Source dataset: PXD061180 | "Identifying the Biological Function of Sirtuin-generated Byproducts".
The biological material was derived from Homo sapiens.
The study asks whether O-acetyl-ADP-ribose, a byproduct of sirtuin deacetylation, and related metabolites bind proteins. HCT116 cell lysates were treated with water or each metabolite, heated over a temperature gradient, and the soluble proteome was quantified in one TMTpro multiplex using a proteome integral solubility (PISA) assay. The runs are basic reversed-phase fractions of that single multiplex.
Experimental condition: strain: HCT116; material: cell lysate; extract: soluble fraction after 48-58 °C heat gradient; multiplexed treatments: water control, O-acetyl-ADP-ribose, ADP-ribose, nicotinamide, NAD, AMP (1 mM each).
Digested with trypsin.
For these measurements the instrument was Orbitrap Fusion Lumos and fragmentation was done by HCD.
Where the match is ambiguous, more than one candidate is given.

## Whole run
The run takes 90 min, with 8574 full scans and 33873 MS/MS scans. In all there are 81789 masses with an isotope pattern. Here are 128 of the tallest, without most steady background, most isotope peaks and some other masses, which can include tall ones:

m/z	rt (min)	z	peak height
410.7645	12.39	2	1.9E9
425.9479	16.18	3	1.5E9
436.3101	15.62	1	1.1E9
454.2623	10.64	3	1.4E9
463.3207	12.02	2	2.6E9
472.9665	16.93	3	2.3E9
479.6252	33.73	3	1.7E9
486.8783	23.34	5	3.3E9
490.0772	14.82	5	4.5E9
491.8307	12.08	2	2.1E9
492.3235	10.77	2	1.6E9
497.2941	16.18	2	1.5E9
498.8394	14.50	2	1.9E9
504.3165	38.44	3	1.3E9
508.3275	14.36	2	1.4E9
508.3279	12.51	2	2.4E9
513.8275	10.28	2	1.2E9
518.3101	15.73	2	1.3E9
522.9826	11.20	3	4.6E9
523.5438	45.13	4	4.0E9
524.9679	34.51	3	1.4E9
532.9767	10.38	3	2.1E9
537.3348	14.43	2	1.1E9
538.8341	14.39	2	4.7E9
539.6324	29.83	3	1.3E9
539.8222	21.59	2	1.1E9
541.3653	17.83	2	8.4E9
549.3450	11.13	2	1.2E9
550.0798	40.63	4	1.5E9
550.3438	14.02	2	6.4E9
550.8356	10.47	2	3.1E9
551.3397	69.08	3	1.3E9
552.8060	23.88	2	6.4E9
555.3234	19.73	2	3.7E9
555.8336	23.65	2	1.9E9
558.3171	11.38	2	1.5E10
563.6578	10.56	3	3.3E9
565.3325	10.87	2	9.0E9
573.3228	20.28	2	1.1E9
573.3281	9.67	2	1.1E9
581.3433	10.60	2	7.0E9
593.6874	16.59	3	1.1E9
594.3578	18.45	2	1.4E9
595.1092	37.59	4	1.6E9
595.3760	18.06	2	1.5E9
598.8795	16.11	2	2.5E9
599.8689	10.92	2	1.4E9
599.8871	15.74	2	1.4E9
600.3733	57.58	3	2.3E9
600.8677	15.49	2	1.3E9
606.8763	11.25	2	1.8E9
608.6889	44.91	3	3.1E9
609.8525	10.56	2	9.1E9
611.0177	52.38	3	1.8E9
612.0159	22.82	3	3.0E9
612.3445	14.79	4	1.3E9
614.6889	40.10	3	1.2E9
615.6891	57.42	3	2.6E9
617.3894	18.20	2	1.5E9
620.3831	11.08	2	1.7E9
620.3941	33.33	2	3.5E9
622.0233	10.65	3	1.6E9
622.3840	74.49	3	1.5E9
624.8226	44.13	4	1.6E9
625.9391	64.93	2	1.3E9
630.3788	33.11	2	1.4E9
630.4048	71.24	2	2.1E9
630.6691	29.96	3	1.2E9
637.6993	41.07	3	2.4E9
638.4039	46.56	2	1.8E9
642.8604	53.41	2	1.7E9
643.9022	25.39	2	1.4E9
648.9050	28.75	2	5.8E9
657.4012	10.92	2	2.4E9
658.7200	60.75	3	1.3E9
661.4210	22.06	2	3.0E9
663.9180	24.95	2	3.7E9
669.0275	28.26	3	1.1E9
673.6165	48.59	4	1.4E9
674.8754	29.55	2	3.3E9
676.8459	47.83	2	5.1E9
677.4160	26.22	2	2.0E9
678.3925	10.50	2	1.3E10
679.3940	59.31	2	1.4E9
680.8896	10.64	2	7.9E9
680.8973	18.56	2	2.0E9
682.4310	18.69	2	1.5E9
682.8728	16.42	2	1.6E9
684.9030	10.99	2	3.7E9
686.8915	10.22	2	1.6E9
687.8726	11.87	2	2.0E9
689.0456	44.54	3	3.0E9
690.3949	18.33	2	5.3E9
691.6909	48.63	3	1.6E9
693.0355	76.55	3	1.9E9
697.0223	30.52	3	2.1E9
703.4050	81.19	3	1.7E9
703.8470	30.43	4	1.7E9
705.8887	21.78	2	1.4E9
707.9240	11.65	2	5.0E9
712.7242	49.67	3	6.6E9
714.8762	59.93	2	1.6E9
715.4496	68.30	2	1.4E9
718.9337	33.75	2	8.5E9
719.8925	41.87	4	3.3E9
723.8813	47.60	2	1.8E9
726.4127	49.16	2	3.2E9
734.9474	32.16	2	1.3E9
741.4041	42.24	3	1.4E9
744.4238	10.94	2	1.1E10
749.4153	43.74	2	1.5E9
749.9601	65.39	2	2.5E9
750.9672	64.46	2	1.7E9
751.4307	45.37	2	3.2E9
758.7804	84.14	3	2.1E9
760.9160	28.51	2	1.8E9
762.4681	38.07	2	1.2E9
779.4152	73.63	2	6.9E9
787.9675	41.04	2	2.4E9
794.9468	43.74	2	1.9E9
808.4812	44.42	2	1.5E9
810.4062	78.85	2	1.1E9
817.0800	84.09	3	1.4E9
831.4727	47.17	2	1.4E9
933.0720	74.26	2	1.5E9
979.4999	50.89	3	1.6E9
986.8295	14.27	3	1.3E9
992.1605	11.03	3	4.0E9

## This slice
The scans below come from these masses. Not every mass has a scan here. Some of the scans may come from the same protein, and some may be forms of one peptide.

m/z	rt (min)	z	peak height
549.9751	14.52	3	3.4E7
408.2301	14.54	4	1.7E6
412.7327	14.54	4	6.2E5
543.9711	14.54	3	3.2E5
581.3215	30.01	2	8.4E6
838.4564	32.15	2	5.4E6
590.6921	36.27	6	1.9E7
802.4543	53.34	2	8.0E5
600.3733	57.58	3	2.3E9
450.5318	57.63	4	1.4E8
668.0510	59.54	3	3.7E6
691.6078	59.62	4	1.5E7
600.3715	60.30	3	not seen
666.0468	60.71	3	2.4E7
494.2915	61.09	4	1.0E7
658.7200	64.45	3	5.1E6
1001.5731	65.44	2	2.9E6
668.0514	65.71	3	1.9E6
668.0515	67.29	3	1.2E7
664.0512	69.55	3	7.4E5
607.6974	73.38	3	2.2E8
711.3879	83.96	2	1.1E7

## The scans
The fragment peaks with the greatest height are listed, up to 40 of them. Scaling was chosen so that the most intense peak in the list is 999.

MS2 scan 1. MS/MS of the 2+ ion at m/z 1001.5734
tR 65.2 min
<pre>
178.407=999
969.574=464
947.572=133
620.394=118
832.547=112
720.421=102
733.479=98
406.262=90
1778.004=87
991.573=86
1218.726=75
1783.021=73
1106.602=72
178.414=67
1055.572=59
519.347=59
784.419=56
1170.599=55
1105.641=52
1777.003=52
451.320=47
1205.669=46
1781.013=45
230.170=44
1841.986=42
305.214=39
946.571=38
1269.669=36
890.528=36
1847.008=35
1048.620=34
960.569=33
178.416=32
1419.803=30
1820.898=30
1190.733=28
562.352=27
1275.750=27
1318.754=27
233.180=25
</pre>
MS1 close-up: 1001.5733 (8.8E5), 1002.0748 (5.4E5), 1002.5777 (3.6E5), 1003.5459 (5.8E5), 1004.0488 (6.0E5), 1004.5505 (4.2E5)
Proposed sequence: [TMTpro]-TLTIVDTGIGM[Oxidation]T[Formyl]K[TMTpro] [45%]; [TMTpro]-TLTLVDTGIGM[Oxidation]T[Formyl]K[TMTpro] [45%]
Leucine and isoleucine cannot be told apart here.
Protein: Heat shock protein HSP 90-alpha (HSP90AA1, P07900) (or a close relative)
Peak labels (first sequence):
mz,ion
451.320,y1
784.419,y4
1055.572,y7
1170.599,y8
1269.669,y9
406.262,b1
519.347,b2
620.394,b3
733.479,b4
832.547,b5
947.572,b6
1048.620,b7
1105.641,b8
1218.726,b9
1275.750,b10
562.352,y2-H2O
720.421,y4-CH4SO
890.528,y6-CH4SO
991.573,y7-CH4SO
1106.602,y8-CH4SO
1205.669,y9-CH4SO
1318.754,y10-CH4SO
1419.803,y11-CH4SO
1190.733,a9
969.574,precursor-CH4SO 2+
305.214,cleaved tag

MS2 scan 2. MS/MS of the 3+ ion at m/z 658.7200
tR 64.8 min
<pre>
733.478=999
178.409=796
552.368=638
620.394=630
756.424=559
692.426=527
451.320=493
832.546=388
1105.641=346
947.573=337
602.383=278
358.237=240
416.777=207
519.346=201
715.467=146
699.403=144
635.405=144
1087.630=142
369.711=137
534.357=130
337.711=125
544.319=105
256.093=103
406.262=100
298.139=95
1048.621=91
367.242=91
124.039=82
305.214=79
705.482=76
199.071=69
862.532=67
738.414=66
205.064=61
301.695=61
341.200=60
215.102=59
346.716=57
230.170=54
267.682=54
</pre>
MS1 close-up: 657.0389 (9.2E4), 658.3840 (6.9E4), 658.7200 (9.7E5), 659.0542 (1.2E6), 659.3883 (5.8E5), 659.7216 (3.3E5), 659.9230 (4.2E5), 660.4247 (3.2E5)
Proposed sequence: [TMTpro]-TLTIVDTGIGM[Oxidation]TK[TMTpro] [50%]; [TMTpro]-TLTLVDTGIGM[Oxidation]TK[TMTpro] [50%]
Leucine and isoleucine cannot be told apart here.
Protein: Heat shock protein HSP 90-alpha (HSP90AA1, P07900) (or a close relative)
Peak labels (first sequence):
mz,ion
451.320,y1
552.368,y2
699.403,y3
756.424,y4
406.262,b1
519.346,b2
620.394,b3
733.478,b4
832.546,b5
947.573,b6
1048.621,b7
1105.641,b8
534.357,y2-H2O
267.682,y2-H2O 2+
635.405,y3-CH4SO
341.200,y3-H2O 2+
692.426,y4-CH4SO
738.414,y4-H2O
369.711,y4-H2O 2+
862.532,y6-CH4SO
602.383,b3-H2O
715.467,b4-H2O
1087.630,b8-H2O
705.482,a4
205.064,int(GM[Oxidation])
215.102,int(VD)
305.214,cleaved tag

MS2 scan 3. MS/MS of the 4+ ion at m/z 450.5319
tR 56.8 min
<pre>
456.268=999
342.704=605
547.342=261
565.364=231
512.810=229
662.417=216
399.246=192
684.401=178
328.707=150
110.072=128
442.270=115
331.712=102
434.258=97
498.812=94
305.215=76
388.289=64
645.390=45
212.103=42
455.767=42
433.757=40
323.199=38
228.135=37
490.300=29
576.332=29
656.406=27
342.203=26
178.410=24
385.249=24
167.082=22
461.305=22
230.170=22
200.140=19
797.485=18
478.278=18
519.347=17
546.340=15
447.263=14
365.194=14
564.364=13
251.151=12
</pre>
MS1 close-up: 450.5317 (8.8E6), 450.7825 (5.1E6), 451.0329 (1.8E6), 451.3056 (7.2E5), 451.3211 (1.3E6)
Proposed sequence: [TMTpro]-ELHINLIPNK[TMTpro] [99%]
Protein: Heat shock protein HSP 90-alpha (HSP90AA1, P07900) (or a close relative)
Peak labels:
mz,ion
565.364,y2
662.417,y3
331.712,y3 2+
434.258,b1
547.342,b2
684.401,b3
342.704,b3 2+
797.485,b4
399.246,b4 2+
456.268,b5 2+
512.810,b6 2+
645.390,y3-NH3
323.199,y3-NH3 2+
447.263,b5-H2O 2+
519.347,a2
656.406,a3
200.140,int(IN-CO)
212.103,int(PN)
228.135,int(IN)
251.151,int(LH)
365.194,int(HIN)
478.278,int(LHIN)
110.072,immonium H
305.215,cleaved tag

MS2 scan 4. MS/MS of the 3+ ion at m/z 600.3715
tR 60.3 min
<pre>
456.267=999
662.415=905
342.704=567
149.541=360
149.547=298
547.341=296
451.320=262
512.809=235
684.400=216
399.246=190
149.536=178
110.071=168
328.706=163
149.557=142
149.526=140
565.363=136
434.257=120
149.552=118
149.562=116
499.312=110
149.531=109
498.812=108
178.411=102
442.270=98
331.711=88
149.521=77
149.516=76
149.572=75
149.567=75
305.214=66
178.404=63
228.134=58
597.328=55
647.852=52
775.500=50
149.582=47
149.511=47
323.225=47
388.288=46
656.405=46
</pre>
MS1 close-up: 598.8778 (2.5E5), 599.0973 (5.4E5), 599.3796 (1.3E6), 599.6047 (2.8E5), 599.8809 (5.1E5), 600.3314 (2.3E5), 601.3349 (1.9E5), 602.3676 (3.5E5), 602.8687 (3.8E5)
Same neutral mass as scan 3, in a different charge state, but 4 min later. Shared peaks include scan 3's b3, b3 2+, b4 2+, b5 2+, b6 2+, y2, y3 and y3 2+.
Proposed sequence: [TMTpro]-ELHINLIPNK[TMTpro] [99%]
Protein: Heat shock protein HSP 90-alpha (HSP90AA1, P07900) (or a close relative)
Peak labels:
mz,ion
451.320,y1
565.363,y2
662.415,y3
331.711,y3 2+
775.500,y4
434.257,b1
547.341,b2
684.400,b3
342.704,b3 2+
399.246,b4 2+
456.267,b5 2+
512.809,b6 2+
656.405,a3
228.134,int(IN)
110.071,immonium H
305.214,cleaved tag

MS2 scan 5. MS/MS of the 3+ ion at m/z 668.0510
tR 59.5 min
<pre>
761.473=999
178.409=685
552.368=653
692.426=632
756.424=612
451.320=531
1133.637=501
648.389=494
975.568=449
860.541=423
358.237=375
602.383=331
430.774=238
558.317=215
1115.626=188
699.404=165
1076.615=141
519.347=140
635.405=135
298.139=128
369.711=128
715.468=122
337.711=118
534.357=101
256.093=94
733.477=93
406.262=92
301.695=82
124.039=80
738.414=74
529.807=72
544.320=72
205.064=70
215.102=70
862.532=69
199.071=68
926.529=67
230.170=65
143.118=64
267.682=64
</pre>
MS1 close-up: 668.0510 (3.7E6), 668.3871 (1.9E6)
Proposed sequence: [TMTpro]-TLT[Formyl]IVDTGIGM[Oxidation]TK[TMTpro] [45%]; [TMTpro]-TLT[Formyl]LVDTGIGM[Oxidation]TK[TMTpro] [45%]
Leucine and isoleucine cannot be told apart here.
Protein: Heat shock protein HSP 90-alpha (HSP90AA1, P07900) (or a close relative)
Peak labels (first sequence):
mz,ion
451.320,y1
552.368,y2
699.404,y3
756.424,y4
926.529,y6
406.262,b1
519.347,b2
648.389,b3
761.473,b4
860.541,b5
975.568,b6
1076.615,b7
1133.637,b8
534.357,y2-H2O
267.682,y2-H2O 2+
635.405,y3-CH4SO
692.426,y4-CH4SO
738.414,y4-H2O
369.711,y4-H2O 2+
862.532,y6-CH4SO
1115.626,b8-H2O
733.477,a4
205.064,int(GM[Oxidation])
215.102,int(VD)

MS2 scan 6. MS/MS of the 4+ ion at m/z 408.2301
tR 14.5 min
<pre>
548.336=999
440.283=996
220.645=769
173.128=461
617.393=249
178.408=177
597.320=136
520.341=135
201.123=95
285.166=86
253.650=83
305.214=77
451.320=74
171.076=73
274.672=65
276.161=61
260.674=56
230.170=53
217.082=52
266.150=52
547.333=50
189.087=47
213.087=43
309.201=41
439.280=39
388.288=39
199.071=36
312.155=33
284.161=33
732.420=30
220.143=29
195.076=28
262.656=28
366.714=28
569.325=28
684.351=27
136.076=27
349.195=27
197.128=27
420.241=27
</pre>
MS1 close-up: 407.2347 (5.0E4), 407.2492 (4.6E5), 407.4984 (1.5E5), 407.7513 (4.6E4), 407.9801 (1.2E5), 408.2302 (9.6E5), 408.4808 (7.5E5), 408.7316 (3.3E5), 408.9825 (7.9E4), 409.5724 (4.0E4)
Proposed sequence: [TMTpro]-YESLTDPS[Dehydrated]K[TMTpro] [90%]
Protein: Heat shock protein HSP 90-alpha (HSP90AA1, P07900) (or a close relative)
Peak labels:
mz,ion
451.320,y1
520.341,y2
260.674,y2 2+
617.393,y3
309.201,y3 2+
732.420,y4
366.714,y4 2+
597.320,b2
684.351,b3
440.283,a1
569.325,a2
136.076,immonium Y
305.214,cleaved tag

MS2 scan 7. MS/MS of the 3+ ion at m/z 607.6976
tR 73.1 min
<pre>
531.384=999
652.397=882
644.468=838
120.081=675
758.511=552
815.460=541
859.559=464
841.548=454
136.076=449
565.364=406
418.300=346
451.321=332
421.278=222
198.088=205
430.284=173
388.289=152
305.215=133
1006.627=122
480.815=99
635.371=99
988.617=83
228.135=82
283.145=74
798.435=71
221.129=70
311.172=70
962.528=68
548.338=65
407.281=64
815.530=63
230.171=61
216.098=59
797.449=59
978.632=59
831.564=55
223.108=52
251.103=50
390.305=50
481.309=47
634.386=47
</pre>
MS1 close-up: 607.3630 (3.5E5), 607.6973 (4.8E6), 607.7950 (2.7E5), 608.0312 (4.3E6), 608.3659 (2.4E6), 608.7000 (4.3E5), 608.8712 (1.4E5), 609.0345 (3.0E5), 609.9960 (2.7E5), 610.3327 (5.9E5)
Proposed sequence: [TMTpro]-LIINTFYSNK[TMTpro] [99%]
Protein: Heat shock protein HSP 90-alpha (HSP90AA1, P07900) (or a close relative)
Peak labels:
mz,ion
451.321,y1
565.364,y2
652.397,y3
815.460,y4
962.528,y5
418.300,b1
531.384,b2
644.468,b3
758.511,b4
859.559,b5
1006.627,b6
548.338,y2-NH3
634.386,y3-H2O
635.371,y3-NH3
797.449,y4-H2O
798.435,y4-NH3
841.548,b5-H2O
988.617,b6-H2O
390.305,a1
831.564,a5
978.632,a6
198.088,int(NT-H2O)
216.098,int(NT)
223.108,int(YS-CO)
228.135,int(IN)
251.103,int(YS)
120.081,immonium F
136.076,immonium Y
305.215,cleaved tag

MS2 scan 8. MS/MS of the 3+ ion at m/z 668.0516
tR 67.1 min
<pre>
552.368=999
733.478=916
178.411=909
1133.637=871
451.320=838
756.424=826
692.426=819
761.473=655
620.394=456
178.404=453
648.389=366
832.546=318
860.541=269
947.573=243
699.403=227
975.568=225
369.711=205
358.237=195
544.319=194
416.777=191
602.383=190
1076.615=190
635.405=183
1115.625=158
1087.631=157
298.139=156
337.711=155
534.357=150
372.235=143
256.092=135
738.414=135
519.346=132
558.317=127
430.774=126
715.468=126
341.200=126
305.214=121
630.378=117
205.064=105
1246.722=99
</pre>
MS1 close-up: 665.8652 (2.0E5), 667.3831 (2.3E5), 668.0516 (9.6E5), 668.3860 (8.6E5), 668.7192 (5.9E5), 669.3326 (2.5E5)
Proposed sequence: [TMTpro]-TLTIVDT[Formyl]GIGM[Oxidation]TK[TMTpro] [40%]; [TMTpro]-TLTLVDT[Formyl]GIGM[Oxidation]TK[TMTpro] [40%]; [TMTpro]-TLT[Formyl]IVDTGIGM[Oxidation]TK[TMTpro] [5%]
Protein: Heat shock protein HSP 90-alpha (HSP90AA1, P07900) (or a close relative)
Peak labels (first sequence):
mz,ion
451.320,y1
552.368,y2
699.403,y3
756.424,y4
519.346,b2
620.394,b3
733.478,b4
832.546,b5
947.573,b6
1076.615,b7
1133.637,b8
1246.722,b9
534.357,y2-H2O
635.405,y3-CH4SO
341.200,y3-H2O 2+
692.426,y4-CH4SO
738.414,y4-H2O
369.711,y4-H2O 2+
602.383,b3-H2O
715.468,b4-H2O
1115.625,b8-H2O
205.064,int(GM[Oxidation])
305.214,cleaved tag

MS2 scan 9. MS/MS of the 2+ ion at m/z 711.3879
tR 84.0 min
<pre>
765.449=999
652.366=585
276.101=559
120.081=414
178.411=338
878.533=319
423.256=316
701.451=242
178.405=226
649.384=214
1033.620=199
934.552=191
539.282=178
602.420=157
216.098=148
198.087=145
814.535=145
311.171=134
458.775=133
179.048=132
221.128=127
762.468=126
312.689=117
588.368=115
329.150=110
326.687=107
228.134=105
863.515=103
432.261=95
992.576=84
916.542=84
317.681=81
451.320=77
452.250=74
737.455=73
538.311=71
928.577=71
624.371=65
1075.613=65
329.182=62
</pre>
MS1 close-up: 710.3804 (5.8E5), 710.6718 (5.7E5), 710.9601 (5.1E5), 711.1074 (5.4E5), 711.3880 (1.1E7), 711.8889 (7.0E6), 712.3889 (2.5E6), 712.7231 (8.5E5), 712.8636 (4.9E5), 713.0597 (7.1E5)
Proposed sequence: [TMTpro]-M[Oxidation]SLIINTFY [99%]
Protein: Heat shock protein HSP 90-alpha (HSP90AA1, P07900) (or a close relative)
Peak labels:
mz,ion
329.150,y2
452.250,b1
539.282,b2
652.366,b3
765.449,b4
878.533,b5
992.576,b6
588.368,b3-CH4SO
701.451,b4-CH4SO
814.535,b5-CH4SO
928.577,b6-CH4SO
1075.613,b7-H2O
624.371,a3
737.455,a4
311.171,int(INT-H2O)
329.182,int(INT)
120.081,immonium F

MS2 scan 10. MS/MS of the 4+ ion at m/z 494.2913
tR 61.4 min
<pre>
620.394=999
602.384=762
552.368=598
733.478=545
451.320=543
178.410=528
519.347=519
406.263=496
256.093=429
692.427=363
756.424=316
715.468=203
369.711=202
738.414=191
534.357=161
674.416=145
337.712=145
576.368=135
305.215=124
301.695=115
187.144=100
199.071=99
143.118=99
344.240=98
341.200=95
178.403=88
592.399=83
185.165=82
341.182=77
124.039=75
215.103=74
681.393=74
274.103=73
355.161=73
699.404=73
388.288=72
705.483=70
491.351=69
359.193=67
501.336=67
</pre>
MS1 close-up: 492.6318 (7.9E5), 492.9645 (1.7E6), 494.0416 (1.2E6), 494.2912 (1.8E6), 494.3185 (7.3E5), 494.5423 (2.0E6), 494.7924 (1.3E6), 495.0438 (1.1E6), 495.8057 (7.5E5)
Proposed sequence: [TMTpro]-TLTIVDTGIGM[Oxidation]TK[TMTpro] [50%]; [TMTpro]-TLTLVDTGIGM[Oxidation]TK[TMTpro] [50%]
Leucine and isoleucine cannot be told apart here.
Protein: Heat shock protein HSP 90-alpha (HSP90AA1, P07900) (or a close relative)
Peak labels (first sequence):
mz,ion
451.320,y1
552.368,y2
699.404,y3
756.424,y4
406.263,b1
519.347,b2
620.394,b3
733.478,b4
534.357,y2-H2O
681.393,y3-H2O
341.200,y3-H2O 2+
692.427,y4-CH4SO
738.414,y4-H2O
369.711,y4-H2O 2+
501.336,b2-H2O
602.384,b3-H2O
715.468,b4-H2O
491.351,a2
592.399,a3
705.483,a4
215.103,int(VD)
256.093,int(DTG-H2O)
274.103,int(DTG)
305.215,cleaved tag

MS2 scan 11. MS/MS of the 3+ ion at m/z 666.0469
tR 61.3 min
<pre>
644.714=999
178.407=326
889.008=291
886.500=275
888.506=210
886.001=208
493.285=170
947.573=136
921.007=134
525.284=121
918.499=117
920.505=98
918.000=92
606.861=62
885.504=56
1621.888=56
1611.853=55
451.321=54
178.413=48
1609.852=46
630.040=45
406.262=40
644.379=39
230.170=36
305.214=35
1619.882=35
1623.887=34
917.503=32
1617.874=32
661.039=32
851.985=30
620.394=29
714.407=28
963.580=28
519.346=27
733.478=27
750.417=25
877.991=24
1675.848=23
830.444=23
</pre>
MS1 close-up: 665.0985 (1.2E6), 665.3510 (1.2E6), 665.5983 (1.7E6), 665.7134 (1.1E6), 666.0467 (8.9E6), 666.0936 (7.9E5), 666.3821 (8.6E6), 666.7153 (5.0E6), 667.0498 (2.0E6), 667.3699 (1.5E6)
Proposed sequence: unknown

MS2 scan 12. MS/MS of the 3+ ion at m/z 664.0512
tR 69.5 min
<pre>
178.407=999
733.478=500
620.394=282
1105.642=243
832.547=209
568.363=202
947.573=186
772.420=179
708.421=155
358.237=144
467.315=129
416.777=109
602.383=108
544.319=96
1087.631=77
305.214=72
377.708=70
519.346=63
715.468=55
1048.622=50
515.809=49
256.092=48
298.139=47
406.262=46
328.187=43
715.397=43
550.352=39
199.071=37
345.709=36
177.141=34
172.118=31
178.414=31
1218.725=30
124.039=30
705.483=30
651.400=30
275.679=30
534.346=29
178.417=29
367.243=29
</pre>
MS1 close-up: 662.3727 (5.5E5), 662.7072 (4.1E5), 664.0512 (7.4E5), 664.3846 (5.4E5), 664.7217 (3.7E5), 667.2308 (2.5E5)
Proposed sequence: [TMTpro]-TLTIVDTGIGM[Dioxidation]TK[TMTpro] [45%]; [TMTpro]-TLTLVDTGIGM[Dioxidation]TK[TMTpro] [45%]
Leucine and isoleucine cannot be told apart here.
Protein: Heat shock protein HSP 90-alpha (HSP90AA1, P07900) (or a close relative)
Peak labels (first sequence):
mz,ion
715.397,y3
772.420,y4
406.262,b1
519.346,b2
620.394,b3
733.478,b4
832.547,b5
947.573,b6
1048.622,b7
1105.642,b8
1218.725,b9
377.708,y4-H2O 2+
602.383,b3-H2O
715.468,b4-H2O
1087.631,b8-H2O
705.483,a4
328.187,int(IVD)
305.214,cleaved tag

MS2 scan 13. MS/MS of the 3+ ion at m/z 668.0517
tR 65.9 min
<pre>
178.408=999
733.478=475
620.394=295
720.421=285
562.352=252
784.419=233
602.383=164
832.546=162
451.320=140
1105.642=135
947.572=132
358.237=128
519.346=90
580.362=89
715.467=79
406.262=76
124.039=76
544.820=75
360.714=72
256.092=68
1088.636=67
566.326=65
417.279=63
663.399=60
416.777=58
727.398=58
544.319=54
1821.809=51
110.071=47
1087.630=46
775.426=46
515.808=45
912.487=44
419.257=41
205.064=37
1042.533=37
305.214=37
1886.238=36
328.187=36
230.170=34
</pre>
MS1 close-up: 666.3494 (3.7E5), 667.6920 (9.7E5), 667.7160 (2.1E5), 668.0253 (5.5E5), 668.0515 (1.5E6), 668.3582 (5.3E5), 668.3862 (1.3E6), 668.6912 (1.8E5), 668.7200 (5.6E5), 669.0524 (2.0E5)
Proposed sequence: [TMTpro]-TLTIVDTGIGM[Oxidation]T[Formyl]K[TMTpro] [45%]; [TMTpro]-TLTLVDTGIGM[Oxidation]T[Formyl]K[TMTpro] [45%]
Leucine and isoleucine cannot be told apart here.
Protein: Heat shock protein HSP 90-alpha (HSP90AA1, P07900) (or a close relative)
Peak labels (first sequence):
mz,ion
451.320,y1
580.362,y2
727.398,y3
784.419,y4
406.262,b1
519.346,b2
620.394,b3
733.478,b4
832.546,b5
947.572,b6
1105.642,b8
562.352,y2-H2O
663.399,y3-CH4SO
720.421,y4-CH4SO
602.383,b3-H2O
715.467,b4-H2O
1087.630,b8-H2O
205.064,int(GM[Oxidation])
328.187,int(IVD)
305.214,cleaved tag

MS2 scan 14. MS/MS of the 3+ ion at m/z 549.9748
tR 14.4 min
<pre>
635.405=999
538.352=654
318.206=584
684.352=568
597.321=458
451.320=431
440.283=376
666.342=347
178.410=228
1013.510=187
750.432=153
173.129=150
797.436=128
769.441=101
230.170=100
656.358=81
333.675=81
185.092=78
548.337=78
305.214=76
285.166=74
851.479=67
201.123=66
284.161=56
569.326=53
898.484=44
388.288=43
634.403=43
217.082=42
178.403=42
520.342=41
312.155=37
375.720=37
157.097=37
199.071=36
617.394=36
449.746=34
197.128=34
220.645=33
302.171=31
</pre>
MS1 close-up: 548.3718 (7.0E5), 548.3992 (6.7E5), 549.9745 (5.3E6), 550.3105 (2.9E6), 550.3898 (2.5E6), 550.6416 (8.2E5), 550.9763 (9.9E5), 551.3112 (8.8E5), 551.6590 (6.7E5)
Compared with scan 6, this peptide measures about 18.01 Da heavier. Shared peaks include that scan's b2, b3 and y1. Moved by the same mass, divided by the ion's charge: scan 6's y2 to 538.352, y3 to 635.405, y3 2+ to 318.206, y4 to 750.432, y4 2+ to 375.720.
Proposed sequence: [TMTpro]-YESLTDPSK[TMTpro] [99%]
Protein: Heat shock protein HSP 90-alpha (HSP90AA1, P07900) (or a close relative)
Peak labels:
mz,ion
451.320,y1
538.352,y2
635.405,y3
318.206,y3 2+
750.432,y4
375.720,y4 2+
851.479,y5
597.321,b2
684.352,b3
797.436,b4
898.484,b5
1013.510,b6
520.342,y2-H2O
617.394,y3-H2O
666.342,b3-H2O
440.283,a1
569.326,a2
656.358,a3
769.441,a4
157.097,int(PS-CO)
173.129,int(SL-CO)
185.092,int(PS)
199.071,int(ES-H2O)
201.123,int(SL)
217.082,int(ES)
284.161,int(SLT-H2O)
302.171,int(SLT)
305.214,cleaved tag

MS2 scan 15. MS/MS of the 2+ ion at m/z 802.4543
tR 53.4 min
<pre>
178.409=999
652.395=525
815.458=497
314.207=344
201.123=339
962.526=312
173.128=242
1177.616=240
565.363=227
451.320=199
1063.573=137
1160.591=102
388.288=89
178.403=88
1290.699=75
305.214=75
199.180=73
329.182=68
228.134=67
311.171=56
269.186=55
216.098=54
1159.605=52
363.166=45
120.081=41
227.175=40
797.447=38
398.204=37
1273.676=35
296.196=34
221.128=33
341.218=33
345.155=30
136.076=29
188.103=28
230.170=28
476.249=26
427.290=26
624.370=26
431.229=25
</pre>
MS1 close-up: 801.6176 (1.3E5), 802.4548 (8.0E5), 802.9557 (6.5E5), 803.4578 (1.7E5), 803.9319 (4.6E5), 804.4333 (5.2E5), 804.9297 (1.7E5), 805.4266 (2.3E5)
Against scan 7, the neutral mass is about 217.18 Da lighter. Recurring here: that scan's y1, y2, y3, y4 and y5. Shifted by that mass: that scan's b1 to 201.123 (b2 here), b2 to 314.207 (b3 here), b3 to 427.290 (b4 here).
Proposed sequence: SLIINTFYSNK[TMTpro] [99%]
Protein: Heat shock protein HSP 90-alpha (HSP90AA1, P07900) (or a close relative)
Peak labels:
mz,ion
451.320,y1
565.363,y2
652.395,y3
815.458,y4
962.526,y5
1063.573,y6
1177.616,y7
1290.699,y8
201.123,b2
314.207,b3
427.290,b4
797.447,y4-H2O
1159.605,y7-H2O
1160.591,y7-NH3
1273.676,y8-NH3
296.196,b3-H2O
624.370,b6-H2O
173.128,a2
188.103,int(NT-CO)
199.180,int(LI-CO)
216.098,int(NT)
227.175,int(LI)
228.134,int(IN)
311.171,int(INT-H2O)
329.182,int(INT)
341.218,int(IIN)
345.155,int(NTF-H2O)
363.166,int(NTF)
476.249,int(INTF)
120.081,immonium F
136.076,immonium Y
305.214,cleaved tag

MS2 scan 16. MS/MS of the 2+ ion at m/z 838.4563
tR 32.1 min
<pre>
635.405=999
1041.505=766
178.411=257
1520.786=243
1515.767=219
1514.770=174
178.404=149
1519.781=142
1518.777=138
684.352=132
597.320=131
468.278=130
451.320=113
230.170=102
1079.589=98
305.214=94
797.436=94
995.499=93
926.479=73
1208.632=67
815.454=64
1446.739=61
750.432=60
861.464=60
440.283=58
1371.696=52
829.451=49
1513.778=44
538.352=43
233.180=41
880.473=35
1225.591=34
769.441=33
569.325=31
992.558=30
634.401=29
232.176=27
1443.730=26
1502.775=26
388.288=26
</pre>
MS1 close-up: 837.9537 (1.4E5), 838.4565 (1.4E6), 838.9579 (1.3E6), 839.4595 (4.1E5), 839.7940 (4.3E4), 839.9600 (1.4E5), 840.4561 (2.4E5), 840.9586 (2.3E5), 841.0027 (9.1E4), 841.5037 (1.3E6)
Relative to scan 14, the neutral mass is about 28.00 Da heavier. Recurring here: that scan's b2, b3, b4, y1, y2, y3 and y4. Shifted by that mass: that scan's b5 to 926.479, b6 to 1041.505.
Proposed sequence: [TMTpro]-YESLT[Formyl]DPSK[TMTpro] [90%]
Protein: Heat shock protein HSP 90-alpha (HSP90AA1, P07900) (or a close relative)
Peak labels:
mz,ion
451.320,y1
538.352,y2
635.405,y3
750.432,y4
992.558,y6
1079.589,y7
1208.632,y8
468.278,b1
597.320,b2
684.352,b3
797.436,b4
926.479,b5
1041.505,b6
1225.591,b8
861.464,y5-H2O
440.283,a1
569.325,a2
769.441,a4
829.451,precursor-H2O 2+
305.214,cleaved tag

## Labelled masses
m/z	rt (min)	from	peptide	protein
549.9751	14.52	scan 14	[TMTpro]-YESLTDPSK[TMTpro]	HSP90AA1 (or a close relative)
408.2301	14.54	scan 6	[TMTpro]-YESLTDPS[Dehydrated]K[TMTpro]	HSP90AA1 (or a close relative)
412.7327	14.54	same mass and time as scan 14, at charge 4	[TMTpro]-YESLTDPSK[TMTpro]	HSP90AA1 (or a close relative)
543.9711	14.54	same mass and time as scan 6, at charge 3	[TMTpro]-YESLTDPS[Dehydrated]K[TMTpro]	HSP90AA1 (or a close relative)
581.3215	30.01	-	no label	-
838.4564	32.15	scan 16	[TMTpro]-YESLT[Formyl]DPSK[TMTpro]	HSP90AA1 (or a close relative)
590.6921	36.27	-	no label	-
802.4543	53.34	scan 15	SLIINTFYSNK[TMTpro]	HSP90AA1 (or a close relative)
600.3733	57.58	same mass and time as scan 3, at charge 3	[TMTpro]-ELHINLIPNK[TMTpro]	HSP90AA1 (or a close relative)
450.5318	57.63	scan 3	[TMTpro]-ELHINLIPNK[TMTpro]	HSP90AA1 (or a close relative)
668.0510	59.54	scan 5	[TMTpro]-TLT[Formyl]IVDTGIGM[Oxidation]TK[TMTpro] (I or L uncertain)	HSP90AA1 (or a close relative)
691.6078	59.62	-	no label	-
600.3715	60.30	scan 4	[TMTpro]-ELHINLIPNK[TMTpro]	HSP90AA1 (or a close relative)
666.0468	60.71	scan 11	no label	-
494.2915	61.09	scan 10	[TMTpro]-TLTIVDTGIGM[Oxidation]TK[TMTpro] (I or L uncertain)	HSP90AA1 (or a close relative)
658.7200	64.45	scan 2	[TMTpro]-TLTIVDTGIGM[Oxidation]TK[TMTpro] (I or L uncertain)	HSP90AA1 (or a close relative)
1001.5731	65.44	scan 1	[TMTpro]-TLTIVDTGIGM[Oxidation]T[Formyl]K[TMTpro] (I or L uncertain)	HSP90AA1 (or a close relative)
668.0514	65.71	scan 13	[TMTpro]-TLTIVDTGIGM[Oxidation]T[Formyl]K[TMTpro] (I or L uncertain)	HSP90AA1 (or a close relative)
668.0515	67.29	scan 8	[TMTpro]-TLTIVDT[Formyl]GIGM[Oxidation]TK[TMTpro] (site uncertain)	HSP90AA1 (or a close relative)
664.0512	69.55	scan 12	[TMTpro]-TLTIVDTGIGM[Dioxidation]TK[TMTpro] (I or L uncertain)	HSP90AA1 (or a close relative)
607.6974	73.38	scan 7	[TMTpro]-LIINTFYSNK[TMTpro]	HSP90AA1 (or a close relative)
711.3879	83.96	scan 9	[TMTpro]-M[Oxidation]SLIINTFY	HSP90AA1 (or a close relative)

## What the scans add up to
- Scans 1, 2, 3, 4, 5, 6, 7, 8, 9, 10, 12, 13, 14, 15 and 16: 6 peptides of Heat shock protein HSP 90-alpha (HSP90AA1, P07900). These scans cover residues 30-41, 61-69, 75-84 and 88-100 of its 732 residues. Each could also come from a close relative.